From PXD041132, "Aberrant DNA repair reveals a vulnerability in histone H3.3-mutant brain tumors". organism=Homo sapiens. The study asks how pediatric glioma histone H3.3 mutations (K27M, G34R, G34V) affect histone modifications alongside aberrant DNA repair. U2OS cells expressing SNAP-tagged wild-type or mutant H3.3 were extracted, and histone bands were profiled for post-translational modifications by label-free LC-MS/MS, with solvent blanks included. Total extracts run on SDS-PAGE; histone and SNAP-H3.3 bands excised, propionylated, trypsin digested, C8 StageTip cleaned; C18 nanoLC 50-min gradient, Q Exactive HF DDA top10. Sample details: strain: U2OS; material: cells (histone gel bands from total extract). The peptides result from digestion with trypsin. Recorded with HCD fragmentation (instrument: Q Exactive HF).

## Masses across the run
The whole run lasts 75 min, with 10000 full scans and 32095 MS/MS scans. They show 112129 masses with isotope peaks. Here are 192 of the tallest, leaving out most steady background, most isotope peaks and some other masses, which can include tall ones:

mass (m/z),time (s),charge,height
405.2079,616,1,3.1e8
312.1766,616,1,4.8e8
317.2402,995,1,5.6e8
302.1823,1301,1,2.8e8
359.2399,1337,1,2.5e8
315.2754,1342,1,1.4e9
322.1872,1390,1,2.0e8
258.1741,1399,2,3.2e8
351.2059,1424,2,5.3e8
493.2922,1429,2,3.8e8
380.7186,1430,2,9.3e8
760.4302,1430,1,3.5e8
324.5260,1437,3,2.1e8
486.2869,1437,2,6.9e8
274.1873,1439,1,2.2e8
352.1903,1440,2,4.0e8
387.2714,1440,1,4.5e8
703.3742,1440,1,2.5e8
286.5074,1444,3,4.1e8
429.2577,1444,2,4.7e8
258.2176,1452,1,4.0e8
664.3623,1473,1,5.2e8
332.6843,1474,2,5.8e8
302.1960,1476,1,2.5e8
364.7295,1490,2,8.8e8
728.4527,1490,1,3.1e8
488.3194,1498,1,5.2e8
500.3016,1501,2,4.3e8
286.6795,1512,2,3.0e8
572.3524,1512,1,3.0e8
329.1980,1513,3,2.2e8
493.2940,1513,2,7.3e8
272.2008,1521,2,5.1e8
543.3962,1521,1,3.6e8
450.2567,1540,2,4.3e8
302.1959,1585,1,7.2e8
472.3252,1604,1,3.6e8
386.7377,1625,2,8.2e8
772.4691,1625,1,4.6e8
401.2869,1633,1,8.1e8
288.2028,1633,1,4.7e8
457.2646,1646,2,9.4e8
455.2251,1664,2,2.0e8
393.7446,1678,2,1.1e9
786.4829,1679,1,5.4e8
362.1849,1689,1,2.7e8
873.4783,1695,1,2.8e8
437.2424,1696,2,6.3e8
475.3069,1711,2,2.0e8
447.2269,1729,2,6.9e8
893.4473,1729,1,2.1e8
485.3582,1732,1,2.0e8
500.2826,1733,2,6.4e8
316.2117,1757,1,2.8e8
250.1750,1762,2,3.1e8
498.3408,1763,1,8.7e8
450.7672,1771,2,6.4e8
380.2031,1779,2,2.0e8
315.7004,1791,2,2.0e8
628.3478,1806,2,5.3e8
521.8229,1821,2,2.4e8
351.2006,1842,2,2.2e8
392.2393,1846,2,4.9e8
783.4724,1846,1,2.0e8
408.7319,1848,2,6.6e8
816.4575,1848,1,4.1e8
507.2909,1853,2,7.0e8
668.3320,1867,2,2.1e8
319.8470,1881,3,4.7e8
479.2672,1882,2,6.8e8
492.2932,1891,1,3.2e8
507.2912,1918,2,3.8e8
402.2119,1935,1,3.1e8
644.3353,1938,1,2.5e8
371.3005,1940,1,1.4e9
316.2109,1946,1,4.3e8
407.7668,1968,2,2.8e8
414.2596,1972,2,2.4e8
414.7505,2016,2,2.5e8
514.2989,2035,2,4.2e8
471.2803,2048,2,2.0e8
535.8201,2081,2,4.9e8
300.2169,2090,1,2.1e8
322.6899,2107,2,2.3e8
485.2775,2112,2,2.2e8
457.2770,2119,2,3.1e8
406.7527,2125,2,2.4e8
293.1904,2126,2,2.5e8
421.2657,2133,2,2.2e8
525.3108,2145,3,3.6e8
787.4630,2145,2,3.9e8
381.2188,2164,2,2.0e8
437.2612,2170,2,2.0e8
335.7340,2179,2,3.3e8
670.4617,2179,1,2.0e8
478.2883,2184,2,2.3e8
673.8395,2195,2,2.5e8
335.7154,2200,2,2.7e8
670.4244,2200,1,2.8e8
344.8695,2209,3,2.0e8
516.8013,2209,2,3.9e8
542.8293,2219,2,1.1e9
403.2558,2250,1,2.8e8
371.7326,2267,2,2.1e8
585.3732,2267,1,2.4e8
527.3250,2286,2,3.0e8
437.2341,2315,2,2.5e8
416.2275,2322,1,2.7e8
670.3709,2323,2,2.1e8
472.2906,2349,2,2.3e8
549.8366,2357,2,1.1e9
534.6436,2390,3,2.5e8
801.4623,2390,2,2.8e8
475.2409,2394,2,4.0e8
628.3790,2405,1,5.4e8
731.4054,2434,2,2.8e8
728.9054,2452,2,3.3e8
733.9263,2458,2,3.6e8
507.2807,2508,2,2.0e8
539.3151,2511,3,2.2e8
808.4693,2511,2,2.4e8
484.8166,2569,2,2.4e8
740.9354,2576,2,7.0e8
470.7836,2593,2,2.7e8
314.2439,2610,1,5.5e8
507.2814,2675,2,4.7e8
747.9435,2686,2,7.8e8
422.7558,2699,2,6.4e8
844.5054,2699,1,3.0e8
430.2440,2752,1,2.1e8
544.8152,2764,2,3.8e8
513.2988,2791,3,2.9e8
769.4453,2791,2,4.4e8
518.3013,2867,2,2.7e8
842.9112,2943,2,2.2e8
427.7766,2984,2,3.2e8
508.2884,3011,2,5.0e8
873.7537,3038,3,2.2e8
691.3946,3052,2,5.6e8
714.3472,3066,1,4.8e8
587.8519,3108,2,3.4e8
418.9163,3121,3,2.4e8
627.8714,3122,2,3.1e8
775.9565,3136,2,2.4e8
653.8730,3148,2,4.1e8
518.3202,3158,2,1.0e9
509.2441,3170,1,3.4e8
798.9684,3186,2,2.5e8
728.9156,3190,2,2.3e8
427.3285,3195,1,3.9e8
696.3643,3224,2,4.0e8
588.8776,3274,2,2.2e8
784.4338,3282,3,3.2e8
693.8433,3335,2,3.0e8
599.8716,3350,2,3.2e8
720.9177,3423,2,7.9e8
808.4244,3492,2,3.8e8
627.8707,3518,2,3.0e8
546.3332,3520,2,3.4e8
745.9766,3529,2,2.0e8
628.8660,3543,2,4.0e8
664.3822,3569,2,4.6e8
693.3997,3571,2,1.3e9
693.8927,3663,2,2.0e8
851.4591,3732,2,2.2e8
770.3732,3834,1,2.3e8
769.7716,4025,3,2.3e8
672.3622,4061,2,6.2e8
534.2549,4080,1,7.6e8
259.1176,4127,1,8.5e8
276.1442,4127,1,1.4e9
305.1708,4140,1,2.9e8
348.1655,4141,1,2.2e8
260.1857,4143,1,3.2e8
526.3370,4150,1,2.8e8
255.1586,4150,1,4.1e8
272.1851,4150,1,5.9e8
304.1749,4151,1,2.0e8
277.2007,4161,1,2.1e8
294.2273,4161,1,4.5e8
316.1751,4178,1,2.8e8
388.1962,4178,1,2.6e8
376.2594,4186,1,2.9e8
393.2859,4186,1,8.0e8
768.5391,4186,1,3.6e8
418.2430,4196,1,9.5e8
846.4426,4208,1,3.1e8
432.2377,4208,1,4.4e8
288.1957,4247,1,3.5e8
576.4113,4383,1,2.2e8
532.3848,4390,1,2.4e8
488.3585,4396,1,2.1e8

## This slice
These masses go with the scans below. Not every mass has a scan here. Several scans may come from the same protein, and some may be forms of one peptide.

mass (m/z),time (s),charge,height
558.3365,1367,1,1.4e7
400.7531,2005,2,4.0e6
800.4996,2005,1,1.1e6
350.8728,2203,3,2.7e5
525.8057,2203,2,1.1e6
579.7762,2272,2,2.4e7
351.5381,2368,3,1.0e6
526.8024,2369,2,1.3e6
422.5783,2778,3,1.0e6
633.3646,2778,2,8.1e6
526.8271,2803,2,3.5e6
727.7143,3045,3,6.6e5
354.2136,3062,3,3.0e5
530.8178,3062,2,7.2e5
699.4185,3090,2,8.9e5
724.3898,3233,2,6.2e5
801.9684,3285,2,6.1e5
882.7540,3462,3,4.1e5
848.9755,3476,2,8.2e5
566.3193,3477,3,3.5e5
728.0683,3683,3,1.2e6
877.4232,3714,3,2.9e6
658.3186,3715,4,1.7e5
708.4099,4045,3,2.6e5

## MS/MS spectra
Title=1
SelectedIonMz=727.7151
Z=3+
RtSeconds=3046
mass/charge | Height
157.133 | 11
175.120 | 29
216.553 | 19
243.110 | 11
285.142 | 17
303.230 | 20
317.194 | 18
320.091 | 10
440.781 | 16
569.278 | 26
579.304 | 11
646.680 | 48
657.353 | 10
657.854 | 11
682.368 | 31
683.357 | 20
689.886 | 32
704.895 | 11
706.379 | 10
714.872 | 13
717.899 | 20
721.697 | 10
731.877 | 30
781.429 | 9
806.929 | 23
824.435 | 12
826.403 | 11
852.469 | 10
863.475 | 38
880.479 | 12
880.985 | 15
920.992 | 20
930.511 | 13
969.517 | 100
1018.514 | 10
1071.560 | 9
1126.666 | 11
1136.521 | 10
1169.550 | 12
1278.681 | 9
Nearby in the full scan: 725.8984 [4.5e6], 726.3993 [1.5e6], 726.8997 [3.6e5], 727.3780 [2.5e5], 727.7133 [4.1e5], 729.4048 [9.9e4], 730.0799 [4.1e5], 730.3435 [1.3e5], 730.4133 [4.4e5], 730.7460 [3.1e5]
Marked peaks: y1 at 175.120; y3 at 317.194; y5 at 569.278; y5^2+ at 285.142; y6 at 682.368; y7 at 781.429; y8 at 852.469; y11^2+ at 579.304; y12^2+ at 657.353; y13^2+ at 714.872; y14^2+ at 806.929; y15^2+ at 863.475; y16^2+ at 920.992; y17^2+ at 969.517; y17^3+ at 646.680; b3 at 243.110; precursor-17^3+ at 721.697; y12^2+ M+1 at 657.854
Sequence: GANPDLK[Propionyl]DRTGFAVIHDAAR selected as M+1, 90%

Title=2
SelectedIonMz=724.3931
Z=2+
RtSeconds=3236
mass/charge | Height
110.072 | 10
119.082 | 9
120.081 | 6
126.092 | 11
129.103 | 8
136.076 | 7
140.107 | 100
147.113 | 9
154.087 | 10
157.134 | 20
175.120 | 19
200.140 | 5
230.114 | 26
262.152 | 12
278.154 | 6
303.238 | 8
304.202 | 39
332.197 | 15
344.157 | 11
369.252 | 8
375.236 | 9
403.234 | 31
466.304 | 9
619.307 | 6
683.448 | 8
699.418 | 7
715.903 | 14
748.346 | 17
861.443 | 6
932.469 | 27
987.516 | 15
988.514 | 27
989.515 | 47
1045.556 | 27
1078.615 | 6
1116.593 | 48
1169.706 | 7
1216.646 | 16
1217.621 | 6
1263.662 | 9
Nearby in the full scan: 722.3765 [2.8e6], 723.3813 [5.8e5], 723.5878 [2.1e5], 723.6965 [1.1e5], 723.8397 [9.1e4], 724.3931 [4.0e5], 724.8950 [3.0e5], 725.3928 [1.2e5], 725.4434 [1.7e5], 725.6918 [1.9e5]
Marked peaks: y1 at 175.120; y2 at 262.152; y3 at 375.236; y5 at 619.307; y6 at 748.346; y7 at 932.469; y8 at 1045.556; y9 at 1116.593; y10 at 1263.662; b2 at 332.197; b3 at 403.234; a1 at 157.134; a2 at 304.202; internal-ALK[Propionyl] at 369.252; F immonium at 120.081
Sequence: K[Propionyl]FALK[Propionyl]EEDISR, 90%

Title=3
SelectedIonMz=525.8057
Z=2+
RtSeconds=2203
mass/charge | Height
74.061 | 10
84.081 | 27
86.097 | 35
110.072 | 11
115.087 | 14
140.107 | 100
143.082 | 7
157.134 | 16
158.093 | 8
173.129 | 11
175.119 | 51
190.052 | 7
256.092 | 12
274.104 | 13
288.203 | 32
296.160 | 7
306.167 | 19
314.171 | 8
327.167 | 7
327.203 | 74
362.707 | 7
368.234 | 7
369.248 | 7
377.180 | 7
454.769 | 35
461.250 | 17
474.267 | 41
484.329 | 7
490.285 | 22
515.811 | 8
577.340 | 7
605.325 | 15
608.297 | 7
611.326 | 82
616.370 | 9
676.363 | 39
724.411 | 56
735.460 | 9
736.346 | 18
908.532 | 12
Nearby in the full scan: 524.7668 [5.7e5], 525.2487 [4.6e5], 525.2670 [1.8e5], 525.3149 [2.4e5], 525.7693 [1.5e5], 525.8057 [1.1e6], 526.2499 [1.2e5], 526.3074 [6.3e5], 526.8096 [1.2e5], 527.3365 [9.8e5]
Marked peaks: y1 at 175.119; y2 at 288.203; y4 at 474.267; y5 at 611.326; y5^2+ at 306.167; y6 at 724.411; y6^2+ at 362.707; y7 at 908.532; y7^2+ at 454.769; y8^2+ at 490.285; b2 at 143.082; b3 at 327.203; b5 at 577.340; y1-17 at 158.093; a2 at 115.087; internal-AK[Propionyl]L at 369.248; L/I immonium at 86.097; H immonium at 110.072
Sequence: AAK[Propionyl]LHGELR, 90%

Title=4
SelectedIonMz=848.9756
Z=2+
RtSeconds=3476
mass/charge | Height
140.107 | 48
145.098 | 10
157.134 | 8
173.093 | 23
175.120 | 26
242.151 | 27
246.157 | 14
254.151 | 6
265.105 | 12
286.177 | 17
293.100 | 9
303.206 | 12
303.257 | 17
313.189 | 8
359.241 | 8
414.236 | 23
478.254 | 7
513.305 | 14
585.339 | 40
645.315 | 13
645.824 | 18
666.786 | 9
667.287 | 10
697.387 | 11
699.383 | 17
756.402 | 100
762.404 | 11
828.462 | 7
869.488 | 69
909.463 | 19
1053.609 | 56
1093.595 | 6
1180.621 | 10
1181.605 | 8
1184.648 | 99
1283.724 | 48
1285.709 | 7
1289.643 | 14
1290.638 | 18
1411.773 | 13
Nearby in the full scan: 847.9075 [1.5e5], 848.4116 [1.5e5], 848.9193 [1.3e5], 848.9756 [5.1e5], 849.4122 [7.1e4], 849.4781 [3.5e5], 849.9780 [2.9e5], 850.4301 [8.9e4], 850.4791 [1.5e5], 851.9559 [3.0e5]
Marked peaks: y1 at 175.120; y2 at 246.157; y3 at 359.241; y5 at 585.339; y6 at 699.383; y7 at 756.402; y8 at 869.488; y9 at 1053.609; y10 at 1184.648; y11 at 1283.724; y12 at 1411.773; b2 at 173.093; b3 at 286.177; b4 at 414.236; b5 at 513.305; b7 at 828.462; y12-18^2+ at 697.387; a2 at 145.098; internal-LQ at 242.151; internal-ALQ at 313.189
Sequence: TALQVMK[Propionyl]LGNPEIAR, 90%

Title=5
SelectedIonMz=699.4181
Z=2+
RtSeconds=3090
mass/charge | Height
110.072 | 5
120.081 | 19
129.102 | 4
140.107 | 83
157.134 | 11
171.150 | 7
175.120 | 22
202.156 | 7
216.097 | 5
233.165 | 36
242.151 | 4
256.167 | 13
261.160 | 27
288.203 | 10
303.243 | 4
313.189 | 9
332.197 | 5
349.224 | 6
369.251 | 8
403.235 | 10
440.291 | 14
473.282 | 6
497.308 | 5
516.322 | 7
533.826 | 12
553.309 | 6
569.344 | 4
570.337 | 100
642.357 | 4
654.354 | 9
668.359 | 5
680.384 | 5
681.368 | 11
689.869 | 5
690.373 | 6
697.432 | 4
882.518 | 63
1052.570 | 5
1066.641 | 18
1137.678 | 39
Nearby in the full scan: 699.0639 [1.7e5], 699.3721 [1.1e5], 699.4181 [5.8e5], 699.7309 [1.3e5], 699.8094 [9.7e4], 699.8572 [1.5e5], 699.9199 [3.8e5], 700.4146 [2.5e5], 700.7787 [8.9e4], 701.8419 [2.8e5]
Marked peaks: y1 at 175.120; y2 at 288.203; y4 at 473.282; y5 at 570.337; y7 at 882.518; y8 at 1066.641; y8^2+ at 533.826; y9 at 1137.678; y9^2+ at 569.344; b2 at 261.160; b3 at 332.197; b4 at 516.322; y5-17 at 553.309; y6-17 at 681.368; a2 at 233.165; internal-QL at 242.151; internal-AK[Propionyl] at 256.167; internal-K[Propionyl]Q at 313.189; internal-K[Propionyl]K[Propionyl] at 369.251; internal-FAK[Propionyl] at 403.235; internal-AK[Propionyl]K[Propionyl] at 440.291; internal-K[Propionyl]K[Propionyl]Q at 497.308; F immonium at 120.081
Sequence: LFAK[Propionyl]K[Propionyl]QPGQLR, 90%

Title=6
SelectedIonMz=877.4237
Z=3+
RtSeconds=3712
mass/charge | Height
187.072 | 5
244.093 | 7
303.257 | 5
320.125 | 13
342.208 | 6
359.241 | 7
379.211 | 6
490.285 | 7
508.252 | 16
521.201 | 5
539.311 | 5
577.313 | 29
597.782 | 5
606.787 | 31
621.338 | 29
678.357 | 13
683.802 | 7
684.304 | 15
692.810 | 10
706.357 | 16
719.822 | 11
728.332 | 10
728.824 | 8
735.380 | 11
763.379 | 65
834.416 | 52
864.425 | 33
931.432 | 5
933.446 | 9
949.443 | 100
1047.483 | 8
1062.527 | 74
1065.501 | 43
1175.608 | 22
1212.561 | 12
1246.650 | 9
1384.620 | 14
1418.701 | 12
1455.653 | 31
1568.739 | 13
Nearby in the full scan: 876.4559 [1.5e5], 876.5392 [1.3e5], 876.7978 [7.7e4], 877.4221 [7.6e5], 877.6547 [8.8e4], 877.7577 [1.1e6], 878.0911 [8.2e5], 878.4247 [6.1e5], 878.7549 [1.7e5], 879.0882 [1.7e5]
Marked peaks: y2 at 359.241; y3 at 490.285; y4 at 577.313; y5 at 706.357; y6 at 763.379; y7 at 834.416; y8 at 949.443; y9 at 1062.527; y10 at 1175.608; y11 at 1246.650; y13 at 1418.701; b3 at 379.211; b4 at 508.252; b5 at 621.338; b6 at 678.357; b7 at 735.380; b8 at 864.425; b10 at 1065.501; b11 at 1212.561; b11^2+ at 606.787; b13 at 1384.620; b13^2+ at 692.810; b14 at 1455.653; b14^2+ at 728.332; b15 at 1568.739; y8-18 at 931.432; b9-18 at 933.446; b10-18 at 1047.483; b11-18^2+ at 597.782; b13-18^2+ at 683.802; b13-17^2+ at 684.304; b14-17^2+ at 719.822; internal-GE at 187.072; internal-GGE at 244.093; internal-FGD at 320.125
Sequence: HGK[Propionyl]ELGGESNFGDALLDAGESMK[Propionyl]R, 90%

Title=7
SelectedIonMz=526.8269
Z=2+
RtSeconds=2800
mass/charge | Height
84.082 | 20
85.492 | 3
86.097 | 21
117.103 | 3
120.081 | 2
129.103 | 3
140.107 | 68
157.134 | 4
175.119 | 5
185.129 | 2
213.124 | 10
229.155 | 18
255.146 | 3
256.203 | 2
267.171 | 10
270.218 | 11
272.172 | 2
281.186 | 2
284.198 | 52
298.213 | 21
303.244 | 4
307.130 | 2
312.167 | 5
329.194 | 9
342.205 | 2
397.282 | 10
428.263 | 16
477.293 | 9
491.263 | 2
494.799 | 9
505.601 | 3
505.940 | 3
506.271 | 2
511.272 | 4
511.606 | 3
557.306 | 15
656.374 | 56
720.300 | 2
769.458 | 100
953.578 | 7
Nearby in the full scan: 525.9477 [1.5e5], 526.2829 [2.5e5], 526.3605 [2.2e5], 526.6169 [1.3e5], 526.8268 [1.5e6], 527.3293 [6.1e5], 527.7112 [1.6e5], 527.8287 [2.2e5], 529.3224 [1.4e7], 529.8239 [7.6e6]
Marked peaks: y1 at 175.119; y2 at 272.172; y3 at 329.194; y4 at 428.263; y5 at 557.306; y6 at 656.374; y7 at 769.458; y8 at 953.578; y8^2+ at 477.293; b2 at 284.198; b3 at 397.282; y2-17 at 255.146; y3-17 at 312.167; b2-17 at 267.171; a2 at 256.203; internal-K[Propionyl]I-28 at 270.218; internal-K[Propionyl]I at 298.213; internal-IVE at 342.205; L/I immonium at 86.097
Sequence: VK[Propionyl]IVEVGPR, 90%

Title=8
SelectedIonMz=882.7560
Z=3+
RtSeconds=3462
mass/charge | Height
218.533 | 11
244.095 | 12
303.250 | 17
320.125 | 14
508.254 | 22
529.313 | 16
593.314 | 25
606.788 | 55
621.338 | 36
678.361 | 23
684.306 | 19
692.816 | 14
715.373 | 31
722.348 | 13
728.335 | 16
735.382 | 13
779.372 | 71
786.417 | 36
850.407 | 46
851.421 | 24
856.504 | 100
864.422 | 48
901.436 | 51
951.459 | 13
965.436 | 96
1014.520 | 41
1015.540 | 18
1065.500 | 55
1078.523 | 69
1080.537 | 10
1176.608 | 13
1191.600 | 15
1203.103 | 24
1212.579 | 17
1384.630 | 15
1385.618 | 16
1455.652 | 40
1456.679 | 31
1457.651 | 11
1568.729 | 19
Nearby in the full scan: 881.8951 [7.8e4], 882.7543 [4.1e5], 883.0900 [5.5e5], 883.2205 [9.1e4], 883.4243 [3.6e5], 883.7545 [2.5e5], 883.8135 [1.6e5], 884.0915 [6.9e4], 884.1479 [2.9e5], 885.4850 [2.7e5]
Compared with scan 6, the neutral mass is about 16.00 Da heavier. The peaks in common include that scan's b10, b11, b11^2+, b13, b13^2+, b14, b14^2+ and b15. Moved by the same mass: that scan's y4 to 593.314, y5 to 722.348, y6 to 779.372, y7 to 850.407, y8 to 965.436.
Marked peaks: y4 at 593.314; y5 at 722.348; y6 at 779.372; y7 at 850.407; y8 at 965.436; y9 at 1078.523; y10 at 1191.600; b4 at 508.254; b5 at 621.338; b6 at 678.361; b7 at 735.382; b8 at 864.422; b9 at 951.459; b10 at 1065.500; b11 at 1212.579; b11^2+ at 606.788; b13 at 1384.630; b13^2+ at 692.816; b14 at 1455.652; b14^2+ at 728.335; b15 at 1568.729; y4-64 at 529.313; y6-64 at 715.373; y7-64 at 786.417; y8-64 at 901.436; y9-64 at 1014.520; b13-17^2+ at 684.306; internal-GGE at 244.095; internal-FGD at 320.125
Sequence: HGK[Propionyl]ELGGESNFGDALLDAGESM[Oxidation]K[Propionyl]R, 90%

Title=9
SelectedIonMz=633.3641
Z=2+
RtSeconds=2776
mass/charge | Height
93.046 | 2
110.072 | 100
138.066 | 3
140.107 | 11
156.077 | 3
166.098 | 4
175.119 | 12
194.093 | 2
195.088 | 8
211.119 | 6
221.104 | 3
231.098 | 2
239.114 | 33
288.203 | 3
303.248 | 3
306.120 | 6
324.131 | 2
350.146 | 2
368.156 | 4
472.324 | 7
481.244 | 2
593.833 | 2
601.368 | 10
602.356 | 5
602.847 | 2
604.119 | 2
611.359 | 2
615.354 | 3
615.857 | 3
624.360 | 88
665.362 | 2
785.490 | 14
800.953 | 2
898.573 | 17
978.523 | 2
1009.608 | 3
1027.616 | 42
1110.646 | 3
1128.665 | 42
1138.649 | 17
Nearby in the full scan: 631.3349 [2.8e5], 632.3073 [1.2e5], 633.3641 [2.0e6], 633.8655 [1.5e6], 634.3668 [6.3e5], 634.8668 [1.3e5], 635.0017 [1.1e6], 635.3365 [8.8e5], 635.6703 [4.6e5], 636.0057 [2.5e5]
Marked peaks: y1 at 175.119; y2 at 288.203; y3 at 472.324; y4 at 601.368; y5 at 785.490; y6 at 898.573; y7 at 1027.616; y8 at 1128.665; b2 at 239.114; b3 at 368.156; b4 at 481.244; b5 at 665.362; b7 at 978.523; y7-18 at 1009.608; y8-18 at 1110.646; b2-18 at 221.104; b3-18 at 350.146; a2 at 211.119; precursor-18^2+ at 624.360; internal-TE at 231.098; H immonium at 110.072
Sequence: HTELK[Propionyl]EK[Propionyl]LR, 90%

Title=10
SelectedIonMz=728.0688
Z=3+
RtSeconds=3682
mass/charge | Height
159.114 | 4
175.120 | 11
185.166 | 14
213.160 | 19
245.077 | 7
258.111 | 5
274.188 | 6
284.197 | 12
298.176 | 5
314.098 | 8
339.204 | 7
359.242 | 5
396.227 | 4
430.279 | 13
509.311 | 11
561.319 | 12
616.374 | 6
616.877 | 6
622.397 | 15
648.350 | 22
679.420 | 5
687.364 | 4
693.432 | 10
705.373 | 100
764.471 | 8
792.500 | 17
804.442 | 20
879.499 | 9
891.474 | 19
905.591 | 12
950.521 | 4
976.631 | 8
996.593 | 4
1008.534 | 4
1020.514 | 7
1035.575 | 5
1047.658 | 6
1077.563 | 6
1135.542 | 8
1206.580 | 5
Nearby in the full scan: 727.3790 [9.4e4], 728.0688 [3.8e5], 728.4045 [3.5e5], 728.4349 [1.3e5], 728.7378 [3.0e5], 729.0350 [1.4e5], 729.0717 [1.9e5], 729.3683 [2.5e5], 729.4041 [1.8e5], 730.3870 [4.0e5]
Marked peaks: y1 at 175.120; y2 at 359.242; y3 at 430.279; y4 at 561.319; y5 at 648.350; y6 at 705.373; y7 at 804.442; y8 at 891.474; y9 at 1020.514; y10 at 1135.542; y11 at 1206.580; b2 at 213.160; b3 at 284.197; b6 at 622.397; b7 at 679.420; b8 at 792.500; b9 at 905.591; b10 at 976.631; b11 at 1047.658; y6-18 at 687.364; a2 at 185.166; internal-DE at 245.077; internal-AAD at 258.111; internal-PGK[Propionyl] at 339.204; internal-PGK[Propionyl]G at 396.227; internal-PGK[Propionyl]GI at 509.311
Sequence: IVAPGK[Propionyl]GILAADESVGSMAK[Propionyl]R, 90%

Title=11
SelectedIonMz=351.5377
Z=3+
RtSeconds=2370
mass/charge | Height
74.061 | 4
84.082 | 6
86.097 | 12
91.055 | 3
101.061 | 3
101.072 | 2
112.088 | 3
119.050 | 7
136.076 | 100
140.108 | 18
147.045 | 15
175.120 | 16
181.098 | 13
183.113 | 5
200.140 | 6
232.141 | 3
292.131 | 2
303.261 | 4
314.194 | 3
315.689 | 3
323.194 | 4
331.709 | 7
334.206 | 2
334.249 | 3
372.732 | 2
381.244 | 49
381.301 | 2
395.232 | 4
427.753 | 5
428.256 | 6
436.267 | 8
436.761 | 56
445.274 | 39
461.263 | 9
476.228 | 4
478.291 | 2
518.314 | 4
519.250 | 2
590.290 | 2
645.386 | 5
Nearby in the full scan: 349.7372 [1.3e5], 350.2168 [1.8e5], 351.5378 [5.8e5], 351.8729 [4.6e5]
Marked peaks: y1 at 175.120; y3 at 478.291; y4^2+ at 331.709; y5^2+ at 381.244; y6^2+ at 445.274; b2 at 292.131; y2-17 at 314.194; y3-17 at 461.263; y4-17 at 645.386; y4-17^2+ at 323.194; y5-17^2+ at 372.732; y6-17^2+ at 436.761; Q immonium at 101.072; R-17 immonium at 112.088; Y immonium at 136.076
Sequence: YQVK[Propionyl]FRR, 90%

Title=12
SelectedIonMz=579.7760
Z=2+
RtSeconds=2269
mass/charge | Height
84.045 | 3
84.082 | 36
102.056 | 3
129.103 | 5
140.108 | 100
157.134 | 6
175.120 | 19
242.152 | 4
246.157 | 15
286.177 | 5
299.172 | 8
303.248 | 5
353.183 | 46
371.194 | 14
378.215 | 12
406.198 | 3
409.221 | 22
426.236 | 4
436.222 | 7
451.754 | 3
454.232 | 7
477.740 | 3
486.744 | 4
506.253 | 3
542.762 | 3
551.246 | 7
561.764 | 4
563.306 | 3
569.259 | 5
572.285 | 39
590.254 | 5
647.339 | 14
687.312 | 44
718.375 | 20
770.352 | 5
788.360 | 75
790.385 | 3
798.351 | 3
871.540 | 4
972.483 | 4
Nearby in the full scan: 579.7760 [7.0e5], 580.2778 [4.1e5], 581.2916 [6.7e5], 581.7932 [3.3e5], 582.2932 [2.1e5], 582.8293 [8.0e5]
Marked peaks: y1 at 175.120; y2 at 246.157; y3 at 409.221; y4 at 572.285; y5 at 687.312; y6 at 788.360; y7 at 972.483; y7^2+ at 486.744; b3 at 371.194; y6-18 at 770.352; y7-18^2+ at 477.740; y8-18^2+ at 506.253; b3-18 at 353.183; b4-18 at 454.232; b5-18 at 569.259; a1 at 102.056; internal-GK[Propionyl] at 242.152; internal-K[Propionyl]T at 286.177; E-18 immonium at 84.045
Sequence: EGK[Propionyl]TDYYAR, 90%

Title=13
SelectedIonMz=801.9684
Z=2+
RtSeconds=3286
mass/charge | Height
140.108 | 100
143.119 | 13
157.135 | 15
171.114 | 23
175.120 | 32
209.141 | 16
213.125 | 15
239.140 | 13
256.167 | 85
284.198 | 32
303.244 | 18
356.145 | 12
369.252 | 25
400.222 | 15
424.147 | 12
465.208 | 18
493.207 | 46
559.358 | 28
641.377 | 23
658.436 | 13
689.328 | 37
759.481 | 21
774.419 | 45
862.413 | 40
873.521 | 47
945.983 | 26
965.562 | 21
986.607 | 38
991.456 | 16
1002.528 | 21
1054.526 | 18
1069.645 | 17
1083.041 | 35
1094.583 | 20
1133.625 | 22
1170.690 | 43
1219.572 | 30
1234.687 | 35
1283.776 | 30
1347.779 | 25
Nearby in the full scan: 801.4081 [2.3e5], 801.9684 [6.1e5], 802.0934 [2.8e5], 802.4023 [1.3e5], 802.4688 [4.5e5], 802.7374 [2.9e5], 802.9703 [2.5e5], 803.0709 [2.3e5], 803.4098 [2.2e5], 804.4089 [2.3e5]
Marked peaks: y1 at 175.120; y4 at 559.358; y5 at 658.436; y6 at 759.481; y7 at 873.521; y8 at 986.607; y9 at 1133.625; y10 at 1234.687; y11 at 1347.779; b2 at 256.167; b3 at 369.252; y9-64 at 1069.645; y10-64 at 1170.690; y11-64 at 1283.776; b2-17 at 239.140
Sequence: AK[Propionyl]LTM[Oxidation]LNTVSK[Propionyl]IR, 90%

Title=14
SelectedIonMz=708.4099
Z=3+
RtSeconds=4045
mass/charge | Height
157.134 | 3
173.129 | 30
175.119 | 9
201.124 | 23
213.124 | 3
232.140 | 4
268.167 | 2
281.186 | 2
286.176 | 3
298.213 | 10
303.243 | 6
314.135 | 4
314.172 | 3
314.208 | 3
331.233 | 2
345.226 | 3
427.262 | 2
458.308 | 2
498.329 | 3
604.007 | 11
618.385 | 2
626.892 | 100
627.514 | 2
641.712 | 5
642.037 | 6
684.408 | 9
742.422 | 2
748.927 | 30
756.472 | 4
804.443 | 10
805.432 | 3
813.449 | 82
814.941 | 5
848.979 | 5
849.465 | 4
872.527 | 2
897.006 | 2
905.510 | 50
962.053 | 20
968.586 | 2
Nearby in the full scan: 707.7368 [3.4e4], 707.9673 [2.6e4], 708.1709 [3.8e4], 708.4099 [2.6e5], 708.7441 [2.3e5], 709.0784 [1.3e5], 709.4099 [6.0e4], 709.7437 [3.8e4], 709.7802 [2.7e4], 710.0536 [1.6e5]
Marked peaks: y1 at 175.119; y7 at 872.527; y11^2+ at 626.892; y12^2+ at 684.408; y13^2+ at 748.927; y14^2+ at 813.449; y15^2+ at 905.510; y15^3+ at 604.007; y16^2+ at 962.053; b2 at 201.124; b3 at 314.208; b4 at 498.329; b16^2+ at 897.006; y6-17 at 742.422; y8-17 at 968.586; y11-17^2+ at 618.385; y14-18^2+ at 804.443; a2 at 173.129; internal-PAV at 268.167; internal-K[Propionyl]E-28 at 286.176; internal-LK[Propionyl] at 298.213; internal-K[Propionyl]E at 314.172
Sequence: SLLK[Propionyl]EEDPAVLISEVLRR, 90%

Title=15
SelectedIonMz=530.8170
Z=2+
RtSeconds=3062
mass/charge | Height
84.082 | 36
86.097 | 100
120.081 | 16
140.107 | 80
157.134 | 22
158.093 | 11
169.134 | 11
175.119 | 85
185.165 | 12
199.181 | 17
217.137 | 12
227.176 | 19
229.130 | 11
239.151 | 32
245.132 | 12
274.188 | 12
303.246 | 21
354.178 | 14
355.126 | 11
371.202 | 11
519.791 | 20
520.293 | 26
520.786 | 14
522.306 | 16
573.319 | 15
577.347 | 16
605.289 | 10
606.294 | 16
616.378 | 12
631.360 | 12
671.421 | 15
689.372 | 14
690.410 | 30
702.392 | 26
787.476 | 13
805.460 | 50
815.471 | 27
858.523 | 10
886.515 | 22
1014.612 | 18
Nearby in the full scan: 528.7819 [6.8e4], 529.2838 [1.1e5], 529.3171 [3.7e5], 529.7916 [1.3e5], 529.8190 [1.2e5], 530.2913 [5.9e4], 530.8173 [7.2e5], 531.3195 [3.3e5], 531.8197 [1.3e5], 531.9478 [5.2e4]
Marked peaks: y1 at 175.119; y5 at 577.347; y7 at 805.460; b3 at 371.202; b5 at 631.360; b6 at 702.392; b7 at 815.471; b8 at 886.515; y1-17 at 158.093; y2-17 at 229.130; b2-17 at 239.151; b3-17 at 354.178; a8 at 858.523; precursor-17^2+ at 522.306; L/I immonium at 86.097; F immonium at 120.081
Sequence: VRDLFALAR, 99%

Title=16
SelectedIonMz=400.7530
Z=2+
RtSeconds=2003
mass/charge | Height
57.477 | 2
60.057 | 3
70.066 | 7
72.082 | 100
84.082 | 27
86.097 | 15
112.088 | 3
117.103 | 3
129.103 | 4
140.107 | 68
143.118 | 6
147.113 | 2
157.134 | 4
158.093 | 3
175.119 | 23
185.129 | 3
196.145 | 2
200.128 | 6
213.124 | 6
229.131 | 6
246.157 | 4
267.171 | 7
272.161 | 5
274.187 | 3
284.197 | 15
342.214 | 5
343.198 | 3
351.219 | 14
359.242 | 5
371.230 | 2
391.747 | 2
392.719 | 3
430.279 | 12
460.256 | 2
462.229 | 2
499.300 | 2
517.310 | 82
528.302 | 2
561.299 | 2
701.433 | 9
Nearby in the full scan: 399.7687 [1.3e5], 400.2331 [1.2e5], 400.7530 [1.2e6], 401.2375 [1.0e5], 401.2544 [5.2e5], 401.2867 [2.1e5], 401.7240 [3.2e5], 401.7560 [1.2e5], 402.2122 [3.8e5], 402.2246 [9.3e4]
Marked peaks: y1 at 175.119; y2 at 246.157; y3 at 359.242; y4 at 430.279; y5 at 517.310; y6 at 701.433; y6^2+ at 351.219; b2 at 284.197; b3 at 371.230; y1-17 at 158.093; y2-17 at 229.131; y3-17 at 342.214; y5-18 at 499.300; b2-17 at 267.171; b4-17^2+ at 213.124; precursor-18^2+ at 391.747; internal-AI-28 at 157.134; internal-AI at 185.129; internal-K[Propionyl]S at 272.161; internal-K[Propionyl]SA at 343.198; V immonium at 72.082; L/I immonium at 86.097; R-17 immonium at 112.088
Sequence: VK[Propionyl]SAIAR, 90%

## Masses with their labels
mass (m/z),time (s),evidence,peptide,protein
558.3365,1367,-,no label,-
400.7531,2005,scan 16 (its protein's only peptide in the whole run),VK[Propionyl]SAIAR,GPAT4 (rests on one peptide)
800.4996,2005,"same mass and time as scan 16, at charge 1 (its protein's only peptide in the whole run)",VK[Propionyl]SAIAR,GPAT4 (rests on one peptide)
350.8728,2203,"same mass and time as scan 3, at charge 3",AAK[Propionyl]LHGELR,MOGS
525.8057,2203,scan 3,AAK[Propionyl]LHGELR,MOGS
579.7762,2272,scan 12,EGK[Propionyl]TDYYAR,RPL5
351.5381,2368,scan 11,YQVK[Propionyl]FRR,RPL5
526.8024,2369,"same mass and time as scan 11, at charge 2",YQVK[Propionyl]FRR,RPL5
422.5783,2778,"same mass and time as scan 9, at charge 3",HTELK[Propionyl]EK[Propionyl]LR,LRPAP1
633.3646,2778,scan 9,HTELK[Propionyl]EK[Propionyl]LR,LRPAP1
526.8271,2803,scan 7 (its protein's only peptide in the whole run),VK[Propionyl]IVEVGPR,HMGCLL1 (or a close relative) (rests on one peptide)
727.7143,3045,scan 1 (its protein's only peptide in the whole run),GANPDLK[Propionyl]DRTGFAVIHDAAR selected as M+1,CDKN2C (rests on one peptide)
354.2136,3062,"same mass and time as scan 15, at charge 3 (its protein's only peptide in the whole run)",VRDLFALAR,AFG3L2 (rests on one peptide)
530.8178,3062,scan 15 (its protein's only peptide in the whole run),VRDLFALAR,AFG3L2 (rests on one peptide)
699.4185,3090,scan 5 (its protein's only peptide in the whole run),LFAK[Propionyl]K[Propionyl]QPGQLR,LZIC (rests on one peptide)
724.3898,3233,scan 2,K[Propionyl]FALK[Propionyl]EEDISR,MTFR1L
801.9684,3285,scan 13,AK[Propionyl]LTM[Oxidation]LNTVSK[Propionyl]IR,SH3GL1
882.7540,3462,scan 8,HGK[Propionyl]ELGGESNFGDALLDAGESM[Oxidation]K[Propionyl]R,SH3GL1
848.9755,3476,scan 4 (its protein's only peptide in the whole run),TALQVMK[Propionyl]LGNPEIAR,CDKN2C (rests on one peptide)
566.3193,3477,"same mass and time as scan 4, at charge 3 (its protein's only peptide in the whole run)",TALQVMK[Propionyl]LGNPEIAR,CDKN2C (rests on one peptide)
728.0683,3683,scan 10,IVAPGK[Propionyl]GILAADESVGSMAK[Propionyl]R,ALDOC
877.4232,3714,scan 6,HGK[Propionyl]ELGGESNFGDALLDAGESMK[Propionyl]R,SH3GL1
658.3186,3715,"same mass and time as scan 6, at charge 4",HGK[Propionyl]ELGGESNFGDALLDAGESMK[Propionyl]R,SH3GL1
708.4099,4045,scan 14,SLLK[Propionyl]EEDPAVLISEVLRR,MTFR1L

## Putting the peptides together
- Scans 1 and 4: 2 peptides of Cyclin-dependent kinase 4 inhibitor C (CDKN2C, P42773). These scans cover residues 40-54 and 60-79 of its 168 residues.
- Scans 2 and 14: 2 peptides of Mitochondrial fission regulator 1-like (MTFR1L, Q9H019). These scans cover residues 261-289 of its 292 residues.
- Scans 6, 8 and 13: 2 peptides of Endophilin-A2 (SH3GL1, Q99961). These scans cover residues 66-78 and 100-123 of its 368 residues.
- Scans 11 and 12: 2 peptides of Large ribosomal subunit protein uL18 (RPL5, P46777). These scans cover residues 16-22 and 25-33 of its 297 residues.